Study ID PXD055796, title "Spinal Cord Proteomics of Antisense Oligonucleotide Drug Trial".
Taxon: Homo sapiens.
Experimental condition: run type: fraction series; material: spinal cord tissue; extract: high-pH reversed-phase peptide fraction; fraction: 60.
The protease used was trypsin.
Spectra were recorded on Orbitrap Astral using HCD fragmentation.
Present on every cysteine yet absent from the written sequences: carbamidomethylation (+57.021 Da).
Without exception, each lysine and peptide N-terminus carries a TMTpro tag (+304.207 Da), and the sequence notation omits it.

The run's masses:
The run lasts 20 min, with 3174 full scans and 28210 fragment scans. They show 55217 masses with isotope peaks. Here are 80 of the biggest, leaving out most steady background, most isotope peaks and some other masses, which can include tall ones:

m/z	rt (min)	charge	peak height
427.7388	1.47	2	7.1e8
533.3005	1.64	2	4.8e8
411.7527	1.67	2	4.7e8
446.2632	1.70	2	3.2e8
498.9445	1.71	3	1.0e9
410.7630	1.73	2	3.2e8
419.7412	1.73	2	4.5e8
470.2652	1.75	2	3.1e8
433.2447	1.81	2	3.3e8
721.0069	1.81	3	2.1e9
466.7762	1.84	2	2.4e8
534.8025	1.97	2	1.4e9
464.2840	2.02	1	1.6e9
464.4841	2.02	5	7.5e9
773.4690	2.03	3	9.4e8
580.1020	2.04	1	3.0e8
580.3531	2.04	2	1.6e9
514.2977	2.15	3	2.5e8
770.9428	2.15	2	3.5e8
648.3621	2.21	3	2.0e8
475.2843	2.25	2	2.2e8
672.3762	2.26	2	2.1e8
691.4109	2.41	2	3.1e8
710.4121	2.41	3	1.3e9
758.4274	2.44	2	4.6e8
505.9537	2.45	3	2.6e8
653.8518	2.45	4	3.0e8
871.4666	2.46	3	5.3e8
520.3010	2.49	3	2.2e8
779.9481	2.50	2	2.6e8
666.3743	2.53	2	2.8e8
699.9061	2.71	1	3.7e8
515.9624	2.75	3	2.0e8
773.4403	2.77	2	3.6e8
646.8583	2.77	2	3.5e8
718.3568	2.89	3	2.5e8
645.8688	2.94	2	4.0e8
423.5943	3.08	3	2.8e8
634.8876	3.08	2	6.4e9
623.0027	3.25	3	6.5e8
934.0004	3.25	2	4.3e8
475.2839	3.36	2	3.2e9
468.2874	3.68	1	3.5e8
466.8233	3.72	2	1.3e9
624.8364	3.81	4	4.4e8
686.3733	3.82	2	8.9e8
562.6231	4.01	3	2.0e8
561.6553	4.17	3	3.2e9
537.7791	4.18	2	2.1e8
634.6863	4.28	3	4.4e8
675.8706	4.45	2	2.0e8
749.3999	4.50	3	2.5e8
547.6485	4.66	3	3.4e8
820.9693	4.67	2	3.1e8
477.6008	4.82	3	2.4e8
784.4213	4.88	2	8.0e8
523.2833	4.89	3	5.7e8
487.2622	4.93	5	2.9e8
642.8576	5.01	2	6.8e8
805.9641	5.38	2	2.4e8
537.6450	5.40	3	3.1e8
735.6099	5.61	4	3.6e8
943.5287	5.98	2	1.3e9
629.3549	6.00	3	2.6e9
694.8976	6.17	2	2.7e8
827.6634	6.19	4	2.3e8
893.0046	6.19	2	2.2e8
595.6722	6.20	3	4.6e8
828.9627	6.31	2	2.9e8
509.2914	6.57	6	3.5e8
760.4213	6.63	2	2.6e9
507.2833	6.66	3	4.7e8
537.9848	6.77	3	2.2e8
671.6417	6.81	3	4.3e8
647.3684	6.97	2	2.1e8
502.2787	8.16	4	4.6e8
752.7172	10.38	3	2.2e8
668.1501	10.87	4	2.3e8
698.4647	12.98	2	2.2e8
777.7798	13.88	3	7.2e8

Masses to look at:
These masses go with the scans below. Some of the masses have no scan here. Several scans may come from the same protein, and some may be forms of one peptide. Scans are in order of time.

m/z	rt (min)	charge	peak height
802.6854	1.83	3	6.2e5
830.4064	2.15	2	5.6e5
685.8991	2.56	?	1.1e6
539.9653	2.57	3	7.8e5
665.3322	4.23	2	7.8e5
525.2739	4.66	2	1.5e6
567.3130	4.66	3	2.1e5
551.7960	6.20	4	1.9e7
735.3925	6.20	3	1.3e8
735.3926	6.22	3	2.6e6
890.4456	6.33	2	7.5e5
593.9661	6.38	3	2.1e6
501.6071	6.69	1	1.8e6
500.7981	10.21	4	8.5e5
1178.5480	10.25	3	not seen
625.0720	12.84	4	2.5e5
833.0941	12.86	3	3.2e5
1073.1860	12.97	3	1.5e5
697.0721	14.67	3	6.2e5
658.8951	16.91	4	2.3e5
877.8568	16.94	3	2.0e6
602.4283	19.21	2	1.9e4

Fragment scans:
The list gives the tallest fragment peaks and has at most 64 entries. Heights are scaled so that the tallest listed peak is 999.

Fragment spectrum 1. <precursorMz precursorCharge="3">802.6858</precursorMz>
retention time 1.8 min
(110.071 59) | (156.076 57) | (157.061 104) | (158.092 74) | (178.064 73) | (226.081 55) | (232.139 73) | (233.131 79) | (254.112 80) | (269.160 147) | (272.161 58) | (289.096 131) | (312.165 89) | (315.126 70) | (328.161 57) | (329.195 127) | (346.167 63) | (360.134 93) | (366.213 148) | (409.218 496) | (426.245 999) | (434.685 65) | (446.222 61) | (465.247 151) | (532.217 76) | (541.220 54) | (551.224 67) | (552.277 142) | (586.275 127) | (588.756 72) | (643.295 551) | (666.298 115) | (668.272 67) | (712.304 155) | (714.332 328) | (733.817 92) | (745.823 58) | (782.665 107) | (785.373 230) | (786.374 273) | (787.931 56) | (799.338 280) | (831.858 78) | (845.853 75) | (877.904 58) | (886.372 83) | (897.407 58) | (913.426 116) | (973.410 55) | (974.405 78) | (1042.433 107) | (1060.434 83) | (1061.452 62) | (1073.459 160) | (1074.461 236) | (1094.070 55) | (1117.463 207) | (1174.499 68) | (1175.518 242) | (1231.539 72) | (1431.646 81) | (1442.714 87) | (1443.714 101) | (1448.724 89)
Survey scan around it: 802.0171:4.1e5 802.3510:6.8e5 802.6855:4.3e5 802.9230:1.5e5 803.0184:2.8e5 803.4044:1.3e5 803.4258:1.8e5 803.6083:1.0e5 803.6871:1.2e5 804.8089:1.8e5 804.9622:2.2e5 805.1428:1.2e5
Assigned peaks: y1-NH3 = 158.092, y2 = 232.139, internal GLT = 272.161, internal CQ = 289.096, y3-NH3 = 312.165, internal QAAG = 328.161, y3 = 329.195, internal CQA = 360.134, y4-NH3 = 409.218, y4 = 426.245, b1 = 465.247, b2 = 552.277, y5 = 586.275, y6 = 643.295, b3 = 712.304, y7 = 714.332, y8 = 785.373, y8 13C = 786.374, b4 = 799.338, b5 = 886.372, y9 = 913.426, b6 = 973.410, b6 13C = 974.405, b7-H2O = 1042.433, b7 = 1060.434, y10 = 1073.459, y10 13C = 1074.461, b8 = 1117.463, y11 = 1174.499, y14 = 1431.646
Assignment: CSCSSSSGLTCQAAGCPPGR picked at isotope +2 99%
From: IgGFc-binding protein (FCGBP, Q9Y6R7)

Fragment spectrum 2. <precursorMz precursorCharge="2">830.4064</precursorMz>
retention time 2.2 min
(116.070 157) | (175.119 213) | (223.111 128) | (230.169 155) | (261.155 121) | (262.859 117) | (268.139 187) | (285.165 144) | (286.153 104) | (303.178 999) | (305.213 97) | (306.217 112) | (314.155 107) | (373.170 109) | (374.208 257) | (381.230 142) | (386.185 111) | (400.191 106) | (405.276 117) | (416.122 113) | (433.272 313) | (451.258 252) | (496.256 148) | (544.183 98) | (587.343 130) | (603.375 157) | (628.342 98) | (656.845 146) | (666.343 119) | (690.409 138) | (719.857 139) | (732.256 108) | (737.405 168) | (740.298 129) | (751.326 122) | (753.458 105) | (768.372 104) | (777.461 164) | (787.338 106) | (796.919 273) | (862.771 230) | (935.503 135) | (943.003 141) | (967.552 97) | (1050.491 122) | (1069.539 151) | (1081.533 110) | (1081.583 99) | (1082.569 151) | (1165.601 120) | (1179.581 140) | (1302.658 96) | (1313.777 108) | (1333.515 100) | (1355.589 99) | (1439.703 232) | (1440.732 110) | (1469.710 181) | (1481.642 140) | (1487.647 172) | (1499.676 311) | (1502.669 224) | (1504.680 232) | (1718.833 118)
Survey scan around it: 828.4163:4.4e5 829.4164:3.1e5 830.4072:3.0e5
Assigned peaks: y1 = 175.119, y2-H2O = 285.165, y2-NH3 = 286.153, y2 = 303.178, intact tag = 305.213, y3-H2O = 400.191, a1 = 405.276, b1 = 433.272, b3 = 603.375, b4 = 690.409, b7 = 935.503, b8 = 1082.569
Assignment: QVASSTGFCDQR 99%
From: Dystrophin (DMD, P11532)

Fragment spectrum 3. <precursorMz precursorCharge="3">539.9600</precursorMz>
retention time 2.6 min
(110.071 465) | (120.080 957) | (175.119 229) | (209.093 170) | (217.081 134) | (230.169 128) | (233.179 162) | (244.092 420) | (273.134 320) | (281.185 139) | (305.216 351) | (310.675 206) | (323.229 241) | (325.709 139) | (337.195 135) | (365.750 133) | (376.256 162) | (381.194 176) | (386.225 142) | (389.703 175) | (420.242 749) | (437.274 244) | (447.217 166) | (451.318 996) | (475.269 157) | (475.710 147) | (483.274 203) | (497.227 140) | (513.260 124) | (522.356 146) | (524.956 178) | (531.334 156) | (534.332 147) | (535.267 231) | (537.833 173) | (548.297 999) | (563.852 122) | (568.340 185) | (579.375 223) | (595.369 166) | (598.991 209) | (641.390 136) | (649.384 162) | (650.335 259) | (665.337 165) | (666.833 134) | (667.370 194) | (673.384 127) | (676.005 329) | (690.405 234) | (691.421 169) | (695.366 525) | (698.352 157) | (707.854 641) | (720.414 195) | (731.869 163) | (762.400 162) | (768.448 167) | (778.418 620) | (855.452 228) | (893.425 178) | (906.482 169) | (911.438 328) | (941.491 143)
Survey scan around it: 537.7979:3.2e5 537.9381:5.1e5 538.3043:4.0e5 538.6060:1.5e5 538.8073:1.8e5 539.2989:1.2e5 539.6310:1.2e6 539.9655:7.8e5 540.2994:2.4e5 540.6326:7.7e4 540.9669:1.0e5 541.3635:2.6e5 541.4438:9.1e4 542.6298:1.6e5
Assigned peaks: F immonium = 120.080, b1 = 420.242, y1 = 451.318, b2 = 548.297, y2 = 579.375, a3 = 667.370, y3-NH3 = 690.405, b3 = 695.366, b5-H2O = 893.425, y5-NH3 = 906.482, b5 = 911.438
Assignment: DQFTDQQK 98%
From: Unconventional myosin-Ib (MYO1B, O43795)

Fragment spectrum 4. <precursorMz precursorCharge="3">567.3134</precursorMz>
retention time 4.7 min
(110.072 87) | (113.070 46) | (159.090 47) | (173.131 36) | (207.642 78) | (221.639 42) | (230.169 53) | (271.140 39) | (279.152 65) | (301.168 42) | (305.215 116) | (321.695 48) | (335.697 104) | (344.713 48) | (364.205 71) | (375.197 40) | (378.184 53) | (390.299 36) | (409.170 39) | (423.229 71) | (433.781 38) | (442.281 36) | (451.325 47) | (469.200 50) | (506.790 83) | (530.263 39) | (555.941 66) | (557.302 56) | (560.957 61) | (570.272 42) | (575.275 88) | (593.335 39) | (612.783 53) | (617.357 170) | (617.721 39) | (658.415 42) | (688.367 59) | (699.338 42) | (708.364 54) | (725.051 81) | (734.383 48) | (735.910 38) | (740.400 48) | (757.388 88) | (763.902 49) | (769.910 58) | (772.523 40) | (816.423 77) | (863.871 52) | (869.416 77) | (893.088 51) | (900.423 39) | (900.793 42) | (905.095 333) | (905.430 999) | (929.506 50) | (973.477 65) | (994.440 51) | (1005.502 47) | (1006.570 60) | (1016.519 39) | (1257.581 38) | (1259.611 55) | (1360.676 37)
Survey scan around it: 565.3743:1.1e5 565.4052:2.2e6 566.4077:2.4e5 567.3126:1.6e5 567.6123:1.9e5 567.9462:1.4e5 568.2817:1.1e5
Assigned peaks: H immonium = 110.072, b1++ = 221.639, b2++ = 279.152, intact tag = 305.215, b3++ = 335.697, y3 = 375.197, b1 = 442.281, b6++ = 506.790, b2 = 557.302, y5 = 575.275, y6 = 688.367, y7 = 816.423, y8 = 929.506
Assignment: HDITLQLAEAER 99%
From: Leucine zipper protein 1 (LUZP1, Q86V48)

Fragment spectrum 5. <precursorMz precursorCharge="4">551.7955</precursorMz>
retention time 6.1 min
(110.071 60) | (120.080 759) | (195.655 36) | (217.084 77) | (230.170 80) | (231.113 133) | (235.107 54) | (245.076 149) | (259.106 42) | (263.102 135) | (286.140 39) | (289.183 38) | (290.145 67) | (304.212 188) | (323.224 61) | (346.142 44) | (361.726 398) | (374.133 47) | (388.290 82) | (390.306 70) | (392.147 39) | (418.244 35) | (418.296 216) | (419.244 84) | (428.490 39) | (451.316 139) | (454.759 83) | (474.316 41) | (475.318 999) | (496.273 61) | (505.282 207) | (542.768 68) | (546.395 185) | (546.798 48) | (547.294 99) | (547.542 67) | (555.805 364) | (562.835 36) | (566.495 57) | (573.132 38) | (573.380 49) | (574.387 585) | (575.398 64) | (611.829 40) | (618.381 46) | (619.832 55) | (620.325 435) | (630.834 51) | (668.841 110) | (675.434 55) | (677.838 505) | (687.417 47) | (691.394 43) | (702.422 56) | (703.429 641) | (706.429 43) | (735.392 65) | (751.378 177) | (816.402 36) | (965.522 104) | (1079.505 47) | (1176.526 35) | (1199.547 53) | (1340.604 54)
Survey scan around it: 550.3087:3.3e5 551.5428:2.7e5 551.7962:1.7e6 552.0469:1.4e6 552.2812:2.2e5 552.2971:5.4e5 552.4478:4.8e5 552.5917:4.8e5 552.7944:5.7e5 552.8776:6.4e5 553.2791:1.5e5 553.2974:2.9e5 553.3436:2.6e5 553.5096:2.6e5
Assigned peaks: F immonium = 120.080, internal FD-CO = 235.107, internal DE = 245.076, internal FD = 263.102, internal GVE = 286.140, y2++ = 304.212, y3++ = 361.726, a1 = 390.306, b1 = 418.296, y4++ = 419.244, y1 = 451.316, y5++ = 454.759, b2 = 475.318, y6-H2O++ = 496.273, y6++ = 505.282, a3 = 546.395, y7-H2O++ = 546.798, precursor-H2O++++ = 547.294, precursor-NH3++++ = 547.542, y7++ = 555.805, b3 = 574.387, y8++ = 620.325, y9-H2O++ = 668.841, a4 = 675.434, y9++ = 677.838, b4 = 703.429, precursor+++ = 735.392, y10++ = 751.378, b6 = 965.522
Assignment: LGVEFDETTADDRK 99%
From: Fatty acid-binding protein, heart (FABP3, P05413)

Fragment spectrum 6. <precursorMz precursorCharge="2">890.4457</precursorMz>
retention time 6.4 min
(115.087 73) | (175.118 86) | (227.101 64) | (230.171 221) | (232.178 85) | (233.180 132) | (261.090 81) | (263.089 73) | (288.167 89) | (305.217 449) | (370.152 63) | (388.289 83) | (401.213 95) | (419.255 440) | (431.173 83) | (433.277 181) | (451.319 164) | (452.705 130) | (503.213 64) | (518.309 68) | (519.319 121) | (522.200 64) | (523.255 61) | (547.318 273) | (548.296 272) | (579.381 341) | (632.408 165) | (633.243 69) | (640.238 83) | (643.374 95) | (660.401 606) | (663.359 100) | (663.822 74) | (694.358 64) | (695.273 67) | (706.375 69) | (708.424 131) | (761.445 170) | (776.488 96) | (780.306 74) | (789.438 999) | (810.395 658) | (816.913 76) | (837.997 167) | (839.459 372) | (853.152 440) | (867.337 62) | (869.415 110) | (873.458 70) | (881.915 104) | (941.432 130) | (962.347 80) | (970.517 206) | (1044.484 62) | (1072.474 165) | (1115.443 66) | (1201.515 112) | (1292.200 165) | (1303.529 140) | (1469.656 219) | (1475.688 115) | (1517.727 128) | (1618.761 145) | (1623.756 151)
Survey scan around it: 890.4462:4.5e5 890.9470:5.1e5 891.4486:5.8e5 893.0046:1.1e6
Assigned peaks: b1 = 433.277, y1 = 451.319, b2 = 548.296, y2 = 579.381, y3 = 708.424, b4 = 810.395, y4 = 839.459, b5 = 941.432, y5 = 970.517, a6 = 1044.484, b6 = 1072.474, b7 = 1201.515
Assignment: QDFN(deam)MMEQK 98%
From: Alpha-adducin (ADD1, P35611)

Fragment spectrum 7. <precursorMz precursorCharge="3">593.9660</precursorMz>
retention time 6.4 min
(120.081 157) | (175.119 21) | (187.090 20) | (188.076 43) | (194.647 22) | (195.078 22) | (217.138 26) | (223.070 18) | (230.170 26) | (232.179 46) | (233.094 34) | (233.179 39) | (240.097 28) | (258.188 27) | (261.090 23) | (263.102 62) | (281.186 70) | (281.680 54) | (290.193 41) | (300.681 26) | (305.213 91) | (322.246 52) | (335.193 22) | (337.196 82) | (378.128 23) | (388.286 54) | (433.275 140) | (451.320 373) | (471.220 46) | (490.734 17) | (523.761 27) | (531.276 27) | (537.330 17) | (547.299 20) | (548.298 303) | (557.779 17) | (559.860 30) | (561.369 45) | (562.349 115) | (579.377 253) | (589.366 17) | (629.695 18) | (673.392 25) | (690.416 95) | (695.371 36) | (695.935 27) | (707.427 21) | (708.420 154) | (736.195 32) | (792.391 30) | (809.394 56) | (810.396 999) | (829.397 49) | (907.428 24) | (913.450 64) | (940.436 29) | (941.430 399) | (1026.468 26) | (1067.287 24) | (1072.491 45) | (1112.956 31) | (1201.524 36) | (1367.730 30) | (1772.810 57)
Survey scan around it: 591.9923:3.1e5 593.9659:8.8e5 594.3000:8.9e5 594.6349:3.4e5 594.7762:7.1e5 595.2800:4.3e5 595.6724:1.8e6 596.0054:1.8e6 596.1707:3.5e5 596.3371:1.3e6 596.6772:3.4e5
Same neutral mass as scan 6, at another charge and at about the same time. Recurring here: scan 6's b2, b4, b5, b6, b7, y1, y2 and y3.
Assigned peaks: F immonium = 120.081, internal ME-CO = 233.094, internal ME = 261.090, internal DF = 263.102, y2-NH3++ = 281.680, y2++ = 290.193, intact tag = 305.213, internal DFN(deam) = 378.128, b1 = 433.275, y1 = 451.320, b2-NH3 = 531.276, b2 = 548.298, y2-H2O = 561.369, y2-NH3 = 562.349, y2 = 579.377, y3-H2O = 690.416, b3 = 695.371, y3 = 708.420, b4-H2O = 792.391, b4 = 810.396, b5 = 941.430, b6 = 1072.491, b7 = 1201.524
Assignment: QDFN(deam)MMEQK 99%
From: Alpha-adducin (ADD1, P35611)

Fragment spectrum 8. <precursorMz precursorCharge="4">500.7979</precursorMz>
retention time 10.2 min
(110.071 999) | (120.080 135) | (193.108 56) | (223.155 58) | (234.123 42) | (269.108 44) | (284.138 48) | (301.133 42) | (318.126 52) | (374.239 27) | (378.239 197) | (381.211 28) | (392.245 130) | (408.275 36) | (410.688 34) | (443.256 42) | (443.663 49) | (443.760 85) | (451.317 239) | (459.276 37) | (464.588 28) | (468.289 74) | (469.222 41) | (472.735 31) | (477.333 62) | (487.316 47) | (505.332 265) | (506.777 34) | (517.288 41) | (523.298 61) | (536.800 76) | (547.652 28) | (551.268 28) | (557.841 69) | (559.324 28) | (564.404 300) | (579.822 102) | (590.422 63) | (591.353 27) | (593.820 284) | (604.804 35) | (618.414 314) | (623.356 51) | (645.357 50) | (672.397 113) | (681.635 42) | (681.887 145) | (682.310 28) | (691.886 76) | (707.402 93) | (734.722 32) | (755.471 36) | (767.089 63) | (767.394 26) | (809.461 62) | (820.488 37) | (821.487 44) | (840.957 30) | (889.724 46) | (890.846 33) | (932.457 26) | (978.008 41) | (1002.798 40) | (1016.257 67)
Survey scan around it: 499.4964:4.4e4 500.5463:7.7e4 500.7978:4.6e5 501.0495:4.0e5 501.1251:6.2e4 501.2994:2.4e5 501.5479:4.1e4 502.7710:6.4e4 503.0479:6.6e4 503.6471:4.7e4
Assigned peaks: H immonium = 110.071, internal HM = 269.108, internal MW = 318.126, b4++ = 378.239, b1 = 392.245, b5++ = 443.760, y1 = 451.317, a2 = 477.333, b2-H2O = 487.316, b2 = 505.332, b10+++ = 517.288, b6++ = 536.800, internal WNLH = 551.268, y6++ = 557.841, y2 = 564.404, a3 = 590.422, b7++ = 593.820, b3 = 618.414, y7++ = 623.356, y8++ = 691.886, b4 = 755.471
Assignment: SLLHMWNLHLK 99%
From: DmX-like protein 1 (DMXL1, Q9Y485)

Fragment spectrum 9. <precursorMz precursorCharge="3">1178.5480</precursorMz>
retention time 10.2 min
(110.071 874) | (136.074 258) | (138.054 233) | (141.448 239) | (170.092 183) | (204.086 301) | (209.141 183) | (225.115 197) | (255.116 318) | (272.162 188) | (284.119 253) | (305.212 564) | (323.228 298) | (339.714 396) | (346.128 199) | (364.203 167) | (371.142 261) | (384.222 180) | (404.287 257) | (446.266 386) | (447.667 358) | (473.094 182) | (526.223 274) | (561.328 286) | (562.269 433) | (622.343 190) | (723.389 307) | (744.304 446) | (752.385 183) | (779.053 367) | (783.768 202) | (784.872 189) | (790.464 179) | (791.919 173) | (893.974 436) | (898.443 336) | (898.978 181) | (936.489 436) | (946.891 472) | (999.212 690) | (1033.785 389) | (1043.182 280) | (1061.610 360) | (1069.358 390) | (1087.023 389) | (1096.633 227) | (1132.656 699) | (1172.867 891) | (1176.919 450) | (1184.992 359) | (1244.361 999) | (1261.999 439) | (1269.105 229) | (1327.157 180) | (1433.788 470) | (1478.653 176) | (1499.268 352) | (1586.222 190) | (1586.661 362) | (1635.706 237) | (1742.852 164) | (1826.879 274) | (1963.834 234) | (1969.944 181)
Assigned peaks: H immonium = 110.071, Y immonium = 136.074, intact tag = 305.212, b1 = 404.287, b5 = 790.464, y7 = 898.443, b15-H2O++ = 898.978, b8 = 1061.610, b9 = 1132.656, y26++ = 1478.653, y13 = 1586.661
Assignment: VGDTITVAAWNHSASMEEEGEDCTLSVYR picked at isotope +2 70%
From: Leucine zipper protein 1 (LUZP1, Q86V48), if the peptide is right

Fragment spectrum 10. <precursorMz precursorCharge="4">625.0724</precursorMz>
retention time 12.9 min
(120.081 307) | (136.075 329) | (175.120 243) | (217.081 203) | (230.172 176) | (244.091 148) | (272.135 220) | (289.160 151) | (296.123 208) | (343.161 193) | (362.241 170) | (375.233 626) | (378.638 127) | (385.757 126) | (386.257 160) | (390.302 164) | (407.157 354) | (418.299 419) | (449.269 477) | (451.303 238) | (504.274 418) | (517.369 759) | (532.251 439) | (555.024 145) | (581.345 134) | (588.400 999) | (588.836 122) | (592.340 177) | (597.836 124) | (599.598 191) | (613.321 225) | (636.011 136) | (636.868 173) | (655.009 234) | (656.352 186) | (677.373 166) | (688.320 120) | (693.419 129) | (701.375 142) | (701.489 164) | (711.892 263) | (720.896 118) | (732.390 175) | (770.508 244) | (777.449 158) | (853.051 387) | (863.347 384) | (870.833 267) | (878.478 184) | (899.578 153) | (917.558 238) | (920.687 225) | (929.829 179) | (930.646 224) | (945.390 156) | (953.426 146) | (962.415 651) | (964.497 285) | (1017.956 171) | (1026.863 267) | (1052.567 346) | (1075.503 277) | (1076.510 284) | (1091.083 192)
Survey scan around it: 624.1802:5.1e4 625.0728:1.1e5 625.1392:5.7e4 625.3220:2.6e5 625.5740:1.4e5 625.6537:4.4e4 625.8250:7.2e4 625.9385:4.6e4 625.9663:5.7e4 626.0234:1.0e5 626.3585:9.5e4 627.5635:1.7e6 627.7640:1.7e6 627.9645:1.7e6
Assigned peaks: Y immonium = 136.075, y1 = 175.120, y2-NH3 = 272.135, y2 = 289.160, internal DQV = 343.161, a1 = 390.302, internal YDQ = 407.157, b1 = 418.299, b2 = 517.369, y4 = 532.251, b3 = 588.400, b4 = 701.489, b5-H2O = 770.508, y7 = 863.347, b6 = 917.558, y8-NH3 = 945.390, y8 = 962.415, y9 = 1075.503, y9 13C = 1076.510
Assignment: LVALSEYDQVLVESDNENR 99%
From: Guanine nucleotide-binding protein subunit alpha-11 (GNA11, P29992) (or a close relative)

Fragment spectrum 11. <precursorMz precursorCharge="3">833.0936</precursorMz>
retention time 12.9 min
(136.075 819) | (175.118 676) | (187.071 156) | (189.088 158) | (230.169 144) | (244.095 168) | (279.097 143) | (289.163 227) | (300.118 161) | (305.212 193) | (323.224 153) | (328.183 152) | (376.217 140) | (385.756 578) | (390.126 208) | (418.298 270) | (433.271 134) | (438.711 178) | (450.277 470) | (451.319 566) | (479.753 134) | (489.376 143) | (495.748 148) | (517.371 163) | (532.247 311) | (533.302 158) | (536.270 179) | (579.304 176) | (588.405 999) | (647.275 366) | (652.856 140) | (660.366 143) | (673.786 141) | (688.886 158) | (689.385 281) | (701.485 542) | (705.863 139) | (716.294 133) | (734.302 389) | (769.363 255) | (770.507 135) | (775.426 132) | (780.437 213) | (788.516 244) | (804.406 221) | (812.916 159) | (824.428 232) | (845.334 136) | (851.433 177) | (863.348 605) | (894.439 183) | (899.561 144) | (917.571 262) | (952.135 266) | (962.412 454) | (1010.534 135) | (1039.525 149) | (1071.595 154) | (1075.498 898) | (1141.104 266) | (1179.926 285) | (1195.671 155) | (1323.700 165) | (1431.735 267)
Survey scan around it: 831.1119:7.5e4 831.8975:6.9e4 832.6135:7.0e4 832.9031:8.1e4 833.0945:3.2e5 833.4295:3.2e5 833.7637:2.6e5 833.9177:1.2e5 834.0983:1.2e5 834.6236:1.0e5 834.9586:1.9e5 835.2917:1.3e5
Same neutral mass as scan 10, at another charge and at about the same time. Recurring here: that scan's b4, b6, y1, y2, y4, y7, y8 and y9.
Assigned peaks: Y immonium = 136.075, y1 = 175.118, internal YD = 279.097, y2 = 289.163, intact tag = 305.212, b1 = 418.298, a2 = 489.376, b2 = 517.371, y4 = 532.247, b3 = 588.405, y5 = 647.275, b4 = 701.485, y6-H2O = 716.294, y6 = 734.302, b5-H2O = 770.507, b5 = 788.516, y7-H2O = 845.334, y7 = 863.348, b6-H2O = 899.561, b6 = 917.571, y8 = 962.412, y9 = 1075.498, b8 = 1195.671, b9 = 1323.700
Assignment: LVALSEYDQVLVESDNENR 99%
From: Guanine nucleotide-binding protein subunit alpha-11 (GNA11, P29992) (or a close relative)

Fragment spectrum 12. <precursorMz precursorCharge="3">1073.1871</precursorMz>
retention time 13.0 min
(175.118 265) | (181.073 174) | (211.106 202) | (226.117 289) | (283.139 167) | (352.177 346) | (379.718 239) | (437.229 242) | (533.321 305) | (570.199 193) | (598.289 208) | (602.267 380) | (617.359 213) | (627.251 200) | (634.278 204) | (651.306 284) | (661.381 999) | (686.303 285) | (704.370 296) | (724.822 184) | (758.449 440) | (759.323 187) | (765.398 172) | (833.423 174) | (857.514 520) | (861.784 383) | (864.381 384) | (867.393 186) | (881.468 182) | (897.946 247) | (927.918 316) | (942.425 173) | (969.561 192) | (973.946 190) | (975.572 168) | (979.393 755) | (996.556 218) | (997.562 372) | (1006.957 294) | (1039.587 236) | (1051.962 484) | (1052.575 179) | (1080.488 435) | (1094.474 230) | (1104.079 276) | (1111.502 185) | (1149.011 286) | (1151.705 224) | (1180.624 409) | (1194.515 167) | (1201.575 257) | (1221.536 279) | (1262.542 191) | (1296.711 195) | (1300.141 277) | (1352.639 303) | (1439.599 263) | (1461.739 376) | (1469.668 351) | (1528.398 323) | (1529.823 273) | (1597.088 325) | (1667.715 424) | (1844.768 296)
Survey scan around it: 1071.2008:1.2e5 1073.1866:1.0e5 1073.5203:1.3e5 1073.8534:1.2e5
Assigned peaks: y1 = 175.118, b2 = 533.321, y10-H2O++ = 602.267, b3 = 661.381, b4 = 758.449, y6-H2O = 759.323, b5 = 857.514, y7 = 864.381, y8 = 979.393, b7-H2O = 997.562, y10 = 1221.536, b10 = 1296.711, y12 = 1439.599, y14 = 1667.715
Assignment: LDQPVSAPPSPRDISMEIDSPENMMR picked at isotope +1 90%
From: Coiled-coil domain-containing protein 6 (CCDC6, Q16204)

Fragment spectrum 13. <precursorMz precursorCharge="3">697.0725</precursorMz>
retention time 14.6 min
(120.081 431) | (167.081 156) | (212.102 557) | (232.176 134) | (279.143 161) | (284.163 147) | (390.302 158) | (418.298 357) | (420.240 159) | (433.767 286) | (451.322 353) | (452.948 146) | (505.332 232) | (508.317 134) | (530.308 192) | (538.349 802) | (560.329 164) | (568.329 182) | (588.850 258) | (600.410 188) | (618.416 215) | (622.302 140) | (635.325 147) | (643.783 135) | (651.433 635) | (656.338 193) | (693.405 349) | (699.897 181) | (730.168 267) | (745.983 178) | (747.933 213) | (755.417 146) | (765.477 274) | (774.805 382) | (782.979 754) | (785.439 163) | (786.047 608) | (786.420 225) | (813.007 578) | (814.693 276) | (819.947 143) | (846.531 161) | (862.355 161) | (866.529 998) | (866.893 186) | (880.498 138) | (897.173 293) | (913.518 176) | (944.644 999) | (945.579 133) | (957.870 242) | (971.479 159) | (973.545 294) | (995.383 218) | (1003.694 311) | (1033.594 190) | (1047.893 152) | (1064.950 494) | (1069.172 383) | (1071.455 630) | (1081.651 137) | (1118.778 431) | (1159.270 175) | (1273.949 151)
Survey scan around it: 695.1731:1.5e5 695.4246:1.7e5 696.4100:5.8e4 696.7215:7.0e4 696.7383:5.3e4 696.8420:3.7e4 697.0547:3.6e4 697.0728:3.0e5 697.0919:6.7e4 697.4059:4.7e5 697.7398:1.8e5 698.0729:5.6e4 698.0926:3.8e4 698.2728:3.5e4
Assigned peaks: F immonium = 120.081, a1 = 390.302, b1 = 418.298, y1 = 451.322, b2 = 505.332, y2 = 538.349, b3-H2O = 600.410, b3 = 618.416, y3 = 651.433, b4 = 765.477, b5 = 866.529, y5 = 913.518, b6-H2O = 945.579
Assignment: LSIFTPNVMMISK 99%
From: DmX-like protein 1 (DMXL1, Q9Y485)

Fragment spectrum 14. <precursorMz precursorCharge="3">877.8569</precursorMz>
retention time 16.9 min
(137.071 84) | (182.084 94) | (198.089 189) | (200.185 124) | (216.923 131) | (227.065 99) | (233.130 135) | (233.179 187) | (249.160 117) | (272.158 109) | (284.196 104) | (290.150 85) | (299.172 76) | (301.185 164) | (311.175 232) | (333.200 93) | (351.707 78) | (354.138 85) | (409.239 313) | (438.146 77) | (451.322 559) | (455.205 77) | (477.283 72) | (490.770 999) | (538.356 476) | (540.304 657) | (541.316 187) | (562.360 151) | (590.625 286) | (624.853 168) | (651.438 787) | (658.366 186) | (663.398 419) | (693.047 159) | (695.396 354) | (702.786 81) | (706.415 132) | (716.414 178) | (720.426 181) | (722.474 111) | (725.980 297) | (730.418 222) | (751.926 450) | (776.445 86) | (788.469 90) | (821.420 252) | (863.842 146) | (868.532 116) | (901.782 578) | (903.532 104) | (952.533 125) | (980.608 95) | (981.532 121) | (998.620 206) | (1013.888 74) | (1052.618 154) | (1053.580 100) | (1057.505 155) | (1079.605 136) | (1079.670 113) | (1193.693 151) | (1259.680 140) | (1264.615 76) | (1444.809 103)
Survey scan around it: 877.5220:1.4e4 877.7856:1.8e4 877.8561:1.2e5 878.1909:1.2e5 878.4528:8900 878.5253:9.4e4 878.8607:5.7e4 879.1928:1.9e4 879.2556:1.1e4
Assigned peaks: internal GLI = 284.196, y1 = 451.322, y2 = 538.356, b3 = 562.360, y3 = 651.438, b4 = 663.398, b5 = 720.426, y4 = 722.474, y6-H2O = 980.608, y6 = 998.620, b8 = 1079.605
Assignment: TGVTGPYVLGTGLILYALSK 90%
From: ATP synthase peripheral stalk subunit b, mitochondrial (ATP5PB, P24539)

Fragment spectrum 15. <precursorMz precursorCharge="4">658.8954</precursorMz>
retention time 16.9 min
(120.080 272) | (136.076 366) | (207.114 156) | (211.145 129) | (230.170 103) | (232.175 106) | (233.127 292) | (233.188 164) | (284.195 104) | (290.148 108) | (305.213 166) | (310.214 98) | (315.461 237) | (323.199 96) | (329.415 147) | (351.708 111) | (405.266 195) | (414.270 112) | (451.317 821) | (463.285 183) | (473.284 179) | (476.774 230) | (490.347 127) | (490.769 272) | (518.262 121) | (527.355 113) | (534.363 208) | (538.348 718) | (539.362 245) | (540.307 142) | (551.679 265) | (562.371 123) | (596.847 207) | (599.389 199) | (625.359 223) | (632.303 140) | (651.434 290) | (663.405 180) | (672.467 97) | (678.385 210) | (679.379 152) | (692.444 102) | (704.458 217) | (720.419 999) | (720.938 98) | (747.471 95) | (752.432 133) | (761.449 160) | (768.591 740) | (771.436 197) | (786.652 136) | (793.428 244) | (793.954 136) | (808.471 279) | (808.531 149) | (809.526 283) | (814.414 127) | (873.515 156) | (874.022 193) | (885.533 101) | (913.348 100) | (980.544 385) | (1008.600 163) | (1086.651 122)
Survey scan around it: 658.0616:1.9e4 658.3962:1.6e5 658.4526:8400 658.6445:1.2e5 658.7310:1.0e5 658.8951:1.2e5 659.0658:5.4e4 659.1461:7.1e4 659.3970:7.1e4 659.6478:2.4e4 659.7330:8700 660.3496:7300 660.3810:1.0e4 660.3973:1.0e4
Assigned peaks: Y immonium = 136.076, internal GLI = 284.195, intact tag = 305.213, y1 = 451.317, b2 = 463.285, a3 = 534.363, y2 = 538.348, y3 = 651.434, b4 = 663.405, y4-H2O = 704.458, b5 = 720.419, y5 = 885.533, b7 = 980.544
Assignment: TGVTGPYVLGTGLILYALSK picked at isotope +1 90%
From: ATP synthase peripheral stalk subunit b, mitochondrial (ATP5PB, P24539)

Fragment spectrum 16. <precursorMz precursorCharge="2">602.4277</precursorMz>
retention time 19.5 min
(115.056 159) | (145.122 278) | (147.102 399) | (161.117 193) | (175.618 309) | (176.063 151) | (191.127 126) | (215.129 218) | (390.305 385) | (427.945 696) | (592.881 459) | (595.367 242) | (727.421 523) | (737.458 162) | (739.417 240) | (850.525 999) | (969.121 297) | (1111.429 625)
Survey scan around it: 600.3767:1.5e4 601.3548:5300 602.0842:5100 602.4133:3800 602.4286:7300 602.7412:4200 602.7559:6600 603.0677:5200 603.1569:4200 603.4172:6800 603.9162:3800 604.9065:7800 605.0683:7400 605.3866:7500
Assigned peaks: no ion series assigned
Assignment: unassigned

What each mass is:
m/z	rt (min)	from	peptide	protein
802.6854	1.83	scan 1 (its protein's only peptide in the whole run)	CSCSSSSGLTCQAAGCPPGR picked at isotope +2	FCGBP (rests on one peptide)
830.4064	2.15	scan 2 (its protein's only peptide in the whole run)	QVASSTGFCDQR	DMD (rests on one peptide)
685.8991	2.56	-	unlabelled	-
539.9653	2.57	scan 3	DQFTDQQK	MYO1B
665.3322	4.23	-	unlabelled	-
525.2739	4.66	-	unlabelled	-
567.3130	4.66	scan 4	HDITLQLAEAER	LUZP1
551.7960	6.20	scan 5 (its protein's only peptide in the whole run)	LGVEFDETTADDRK	FABP3 (rests on one peptide)
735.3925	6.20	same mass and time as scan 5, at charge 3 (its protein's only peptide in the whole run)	LGVEFDETTADDRK	FABP3 (rests on one peptide)
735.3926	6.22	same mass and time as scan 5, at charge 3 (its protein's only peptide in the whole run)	LGVEFDETTADDRK	FABP3 (rests on one peptide)
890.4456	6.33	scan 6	QDFN(deam)MMEQK	ADD1
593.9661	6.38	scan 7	QDFN(deam)MMEQK	ADD1
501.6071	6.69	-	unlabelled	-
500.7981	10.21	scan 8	SLLHMWNLHLK	DMXL1
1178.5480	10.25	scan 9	VGDTITVAAWNHSASMEEEGEDCTLSVYR picked at isotope +2 (uncertain)	LUZP1, if the peptide is right
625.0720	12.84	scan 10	LVALSEYDQVLVESDNENR	GNA11 (or a close relative)
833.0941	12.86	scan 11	LVALSEYDQVLVESDNENR	GNA11 (or a close relative)
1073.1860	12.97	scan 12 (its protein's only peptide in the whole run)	LDQPVSAPPSPRDISMEIDSPENMMR picked at isotope +1	CCDC6 (rests on one peptide)
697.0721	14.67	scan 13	LSIFTPNVMMISK	DMXL1
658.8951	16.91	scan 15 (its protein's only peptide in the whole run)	TGVTGPYVLGTGLILYALSK picked at isotope +1	ATP5PB (rests on one peptide)
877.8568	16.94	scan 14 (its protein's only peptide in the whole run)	TGVTGPYVLGTGLILYALSK	ATP5PB (rests on one peptide)
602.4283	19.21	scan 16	unlabelled	-

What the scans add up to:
- Scans 8 and 13: 2 peptides of DmX-like protein 1 (DMXL1, Q9Y485). These scans cover residues 590-602 and 880-890 of its 3027 residues.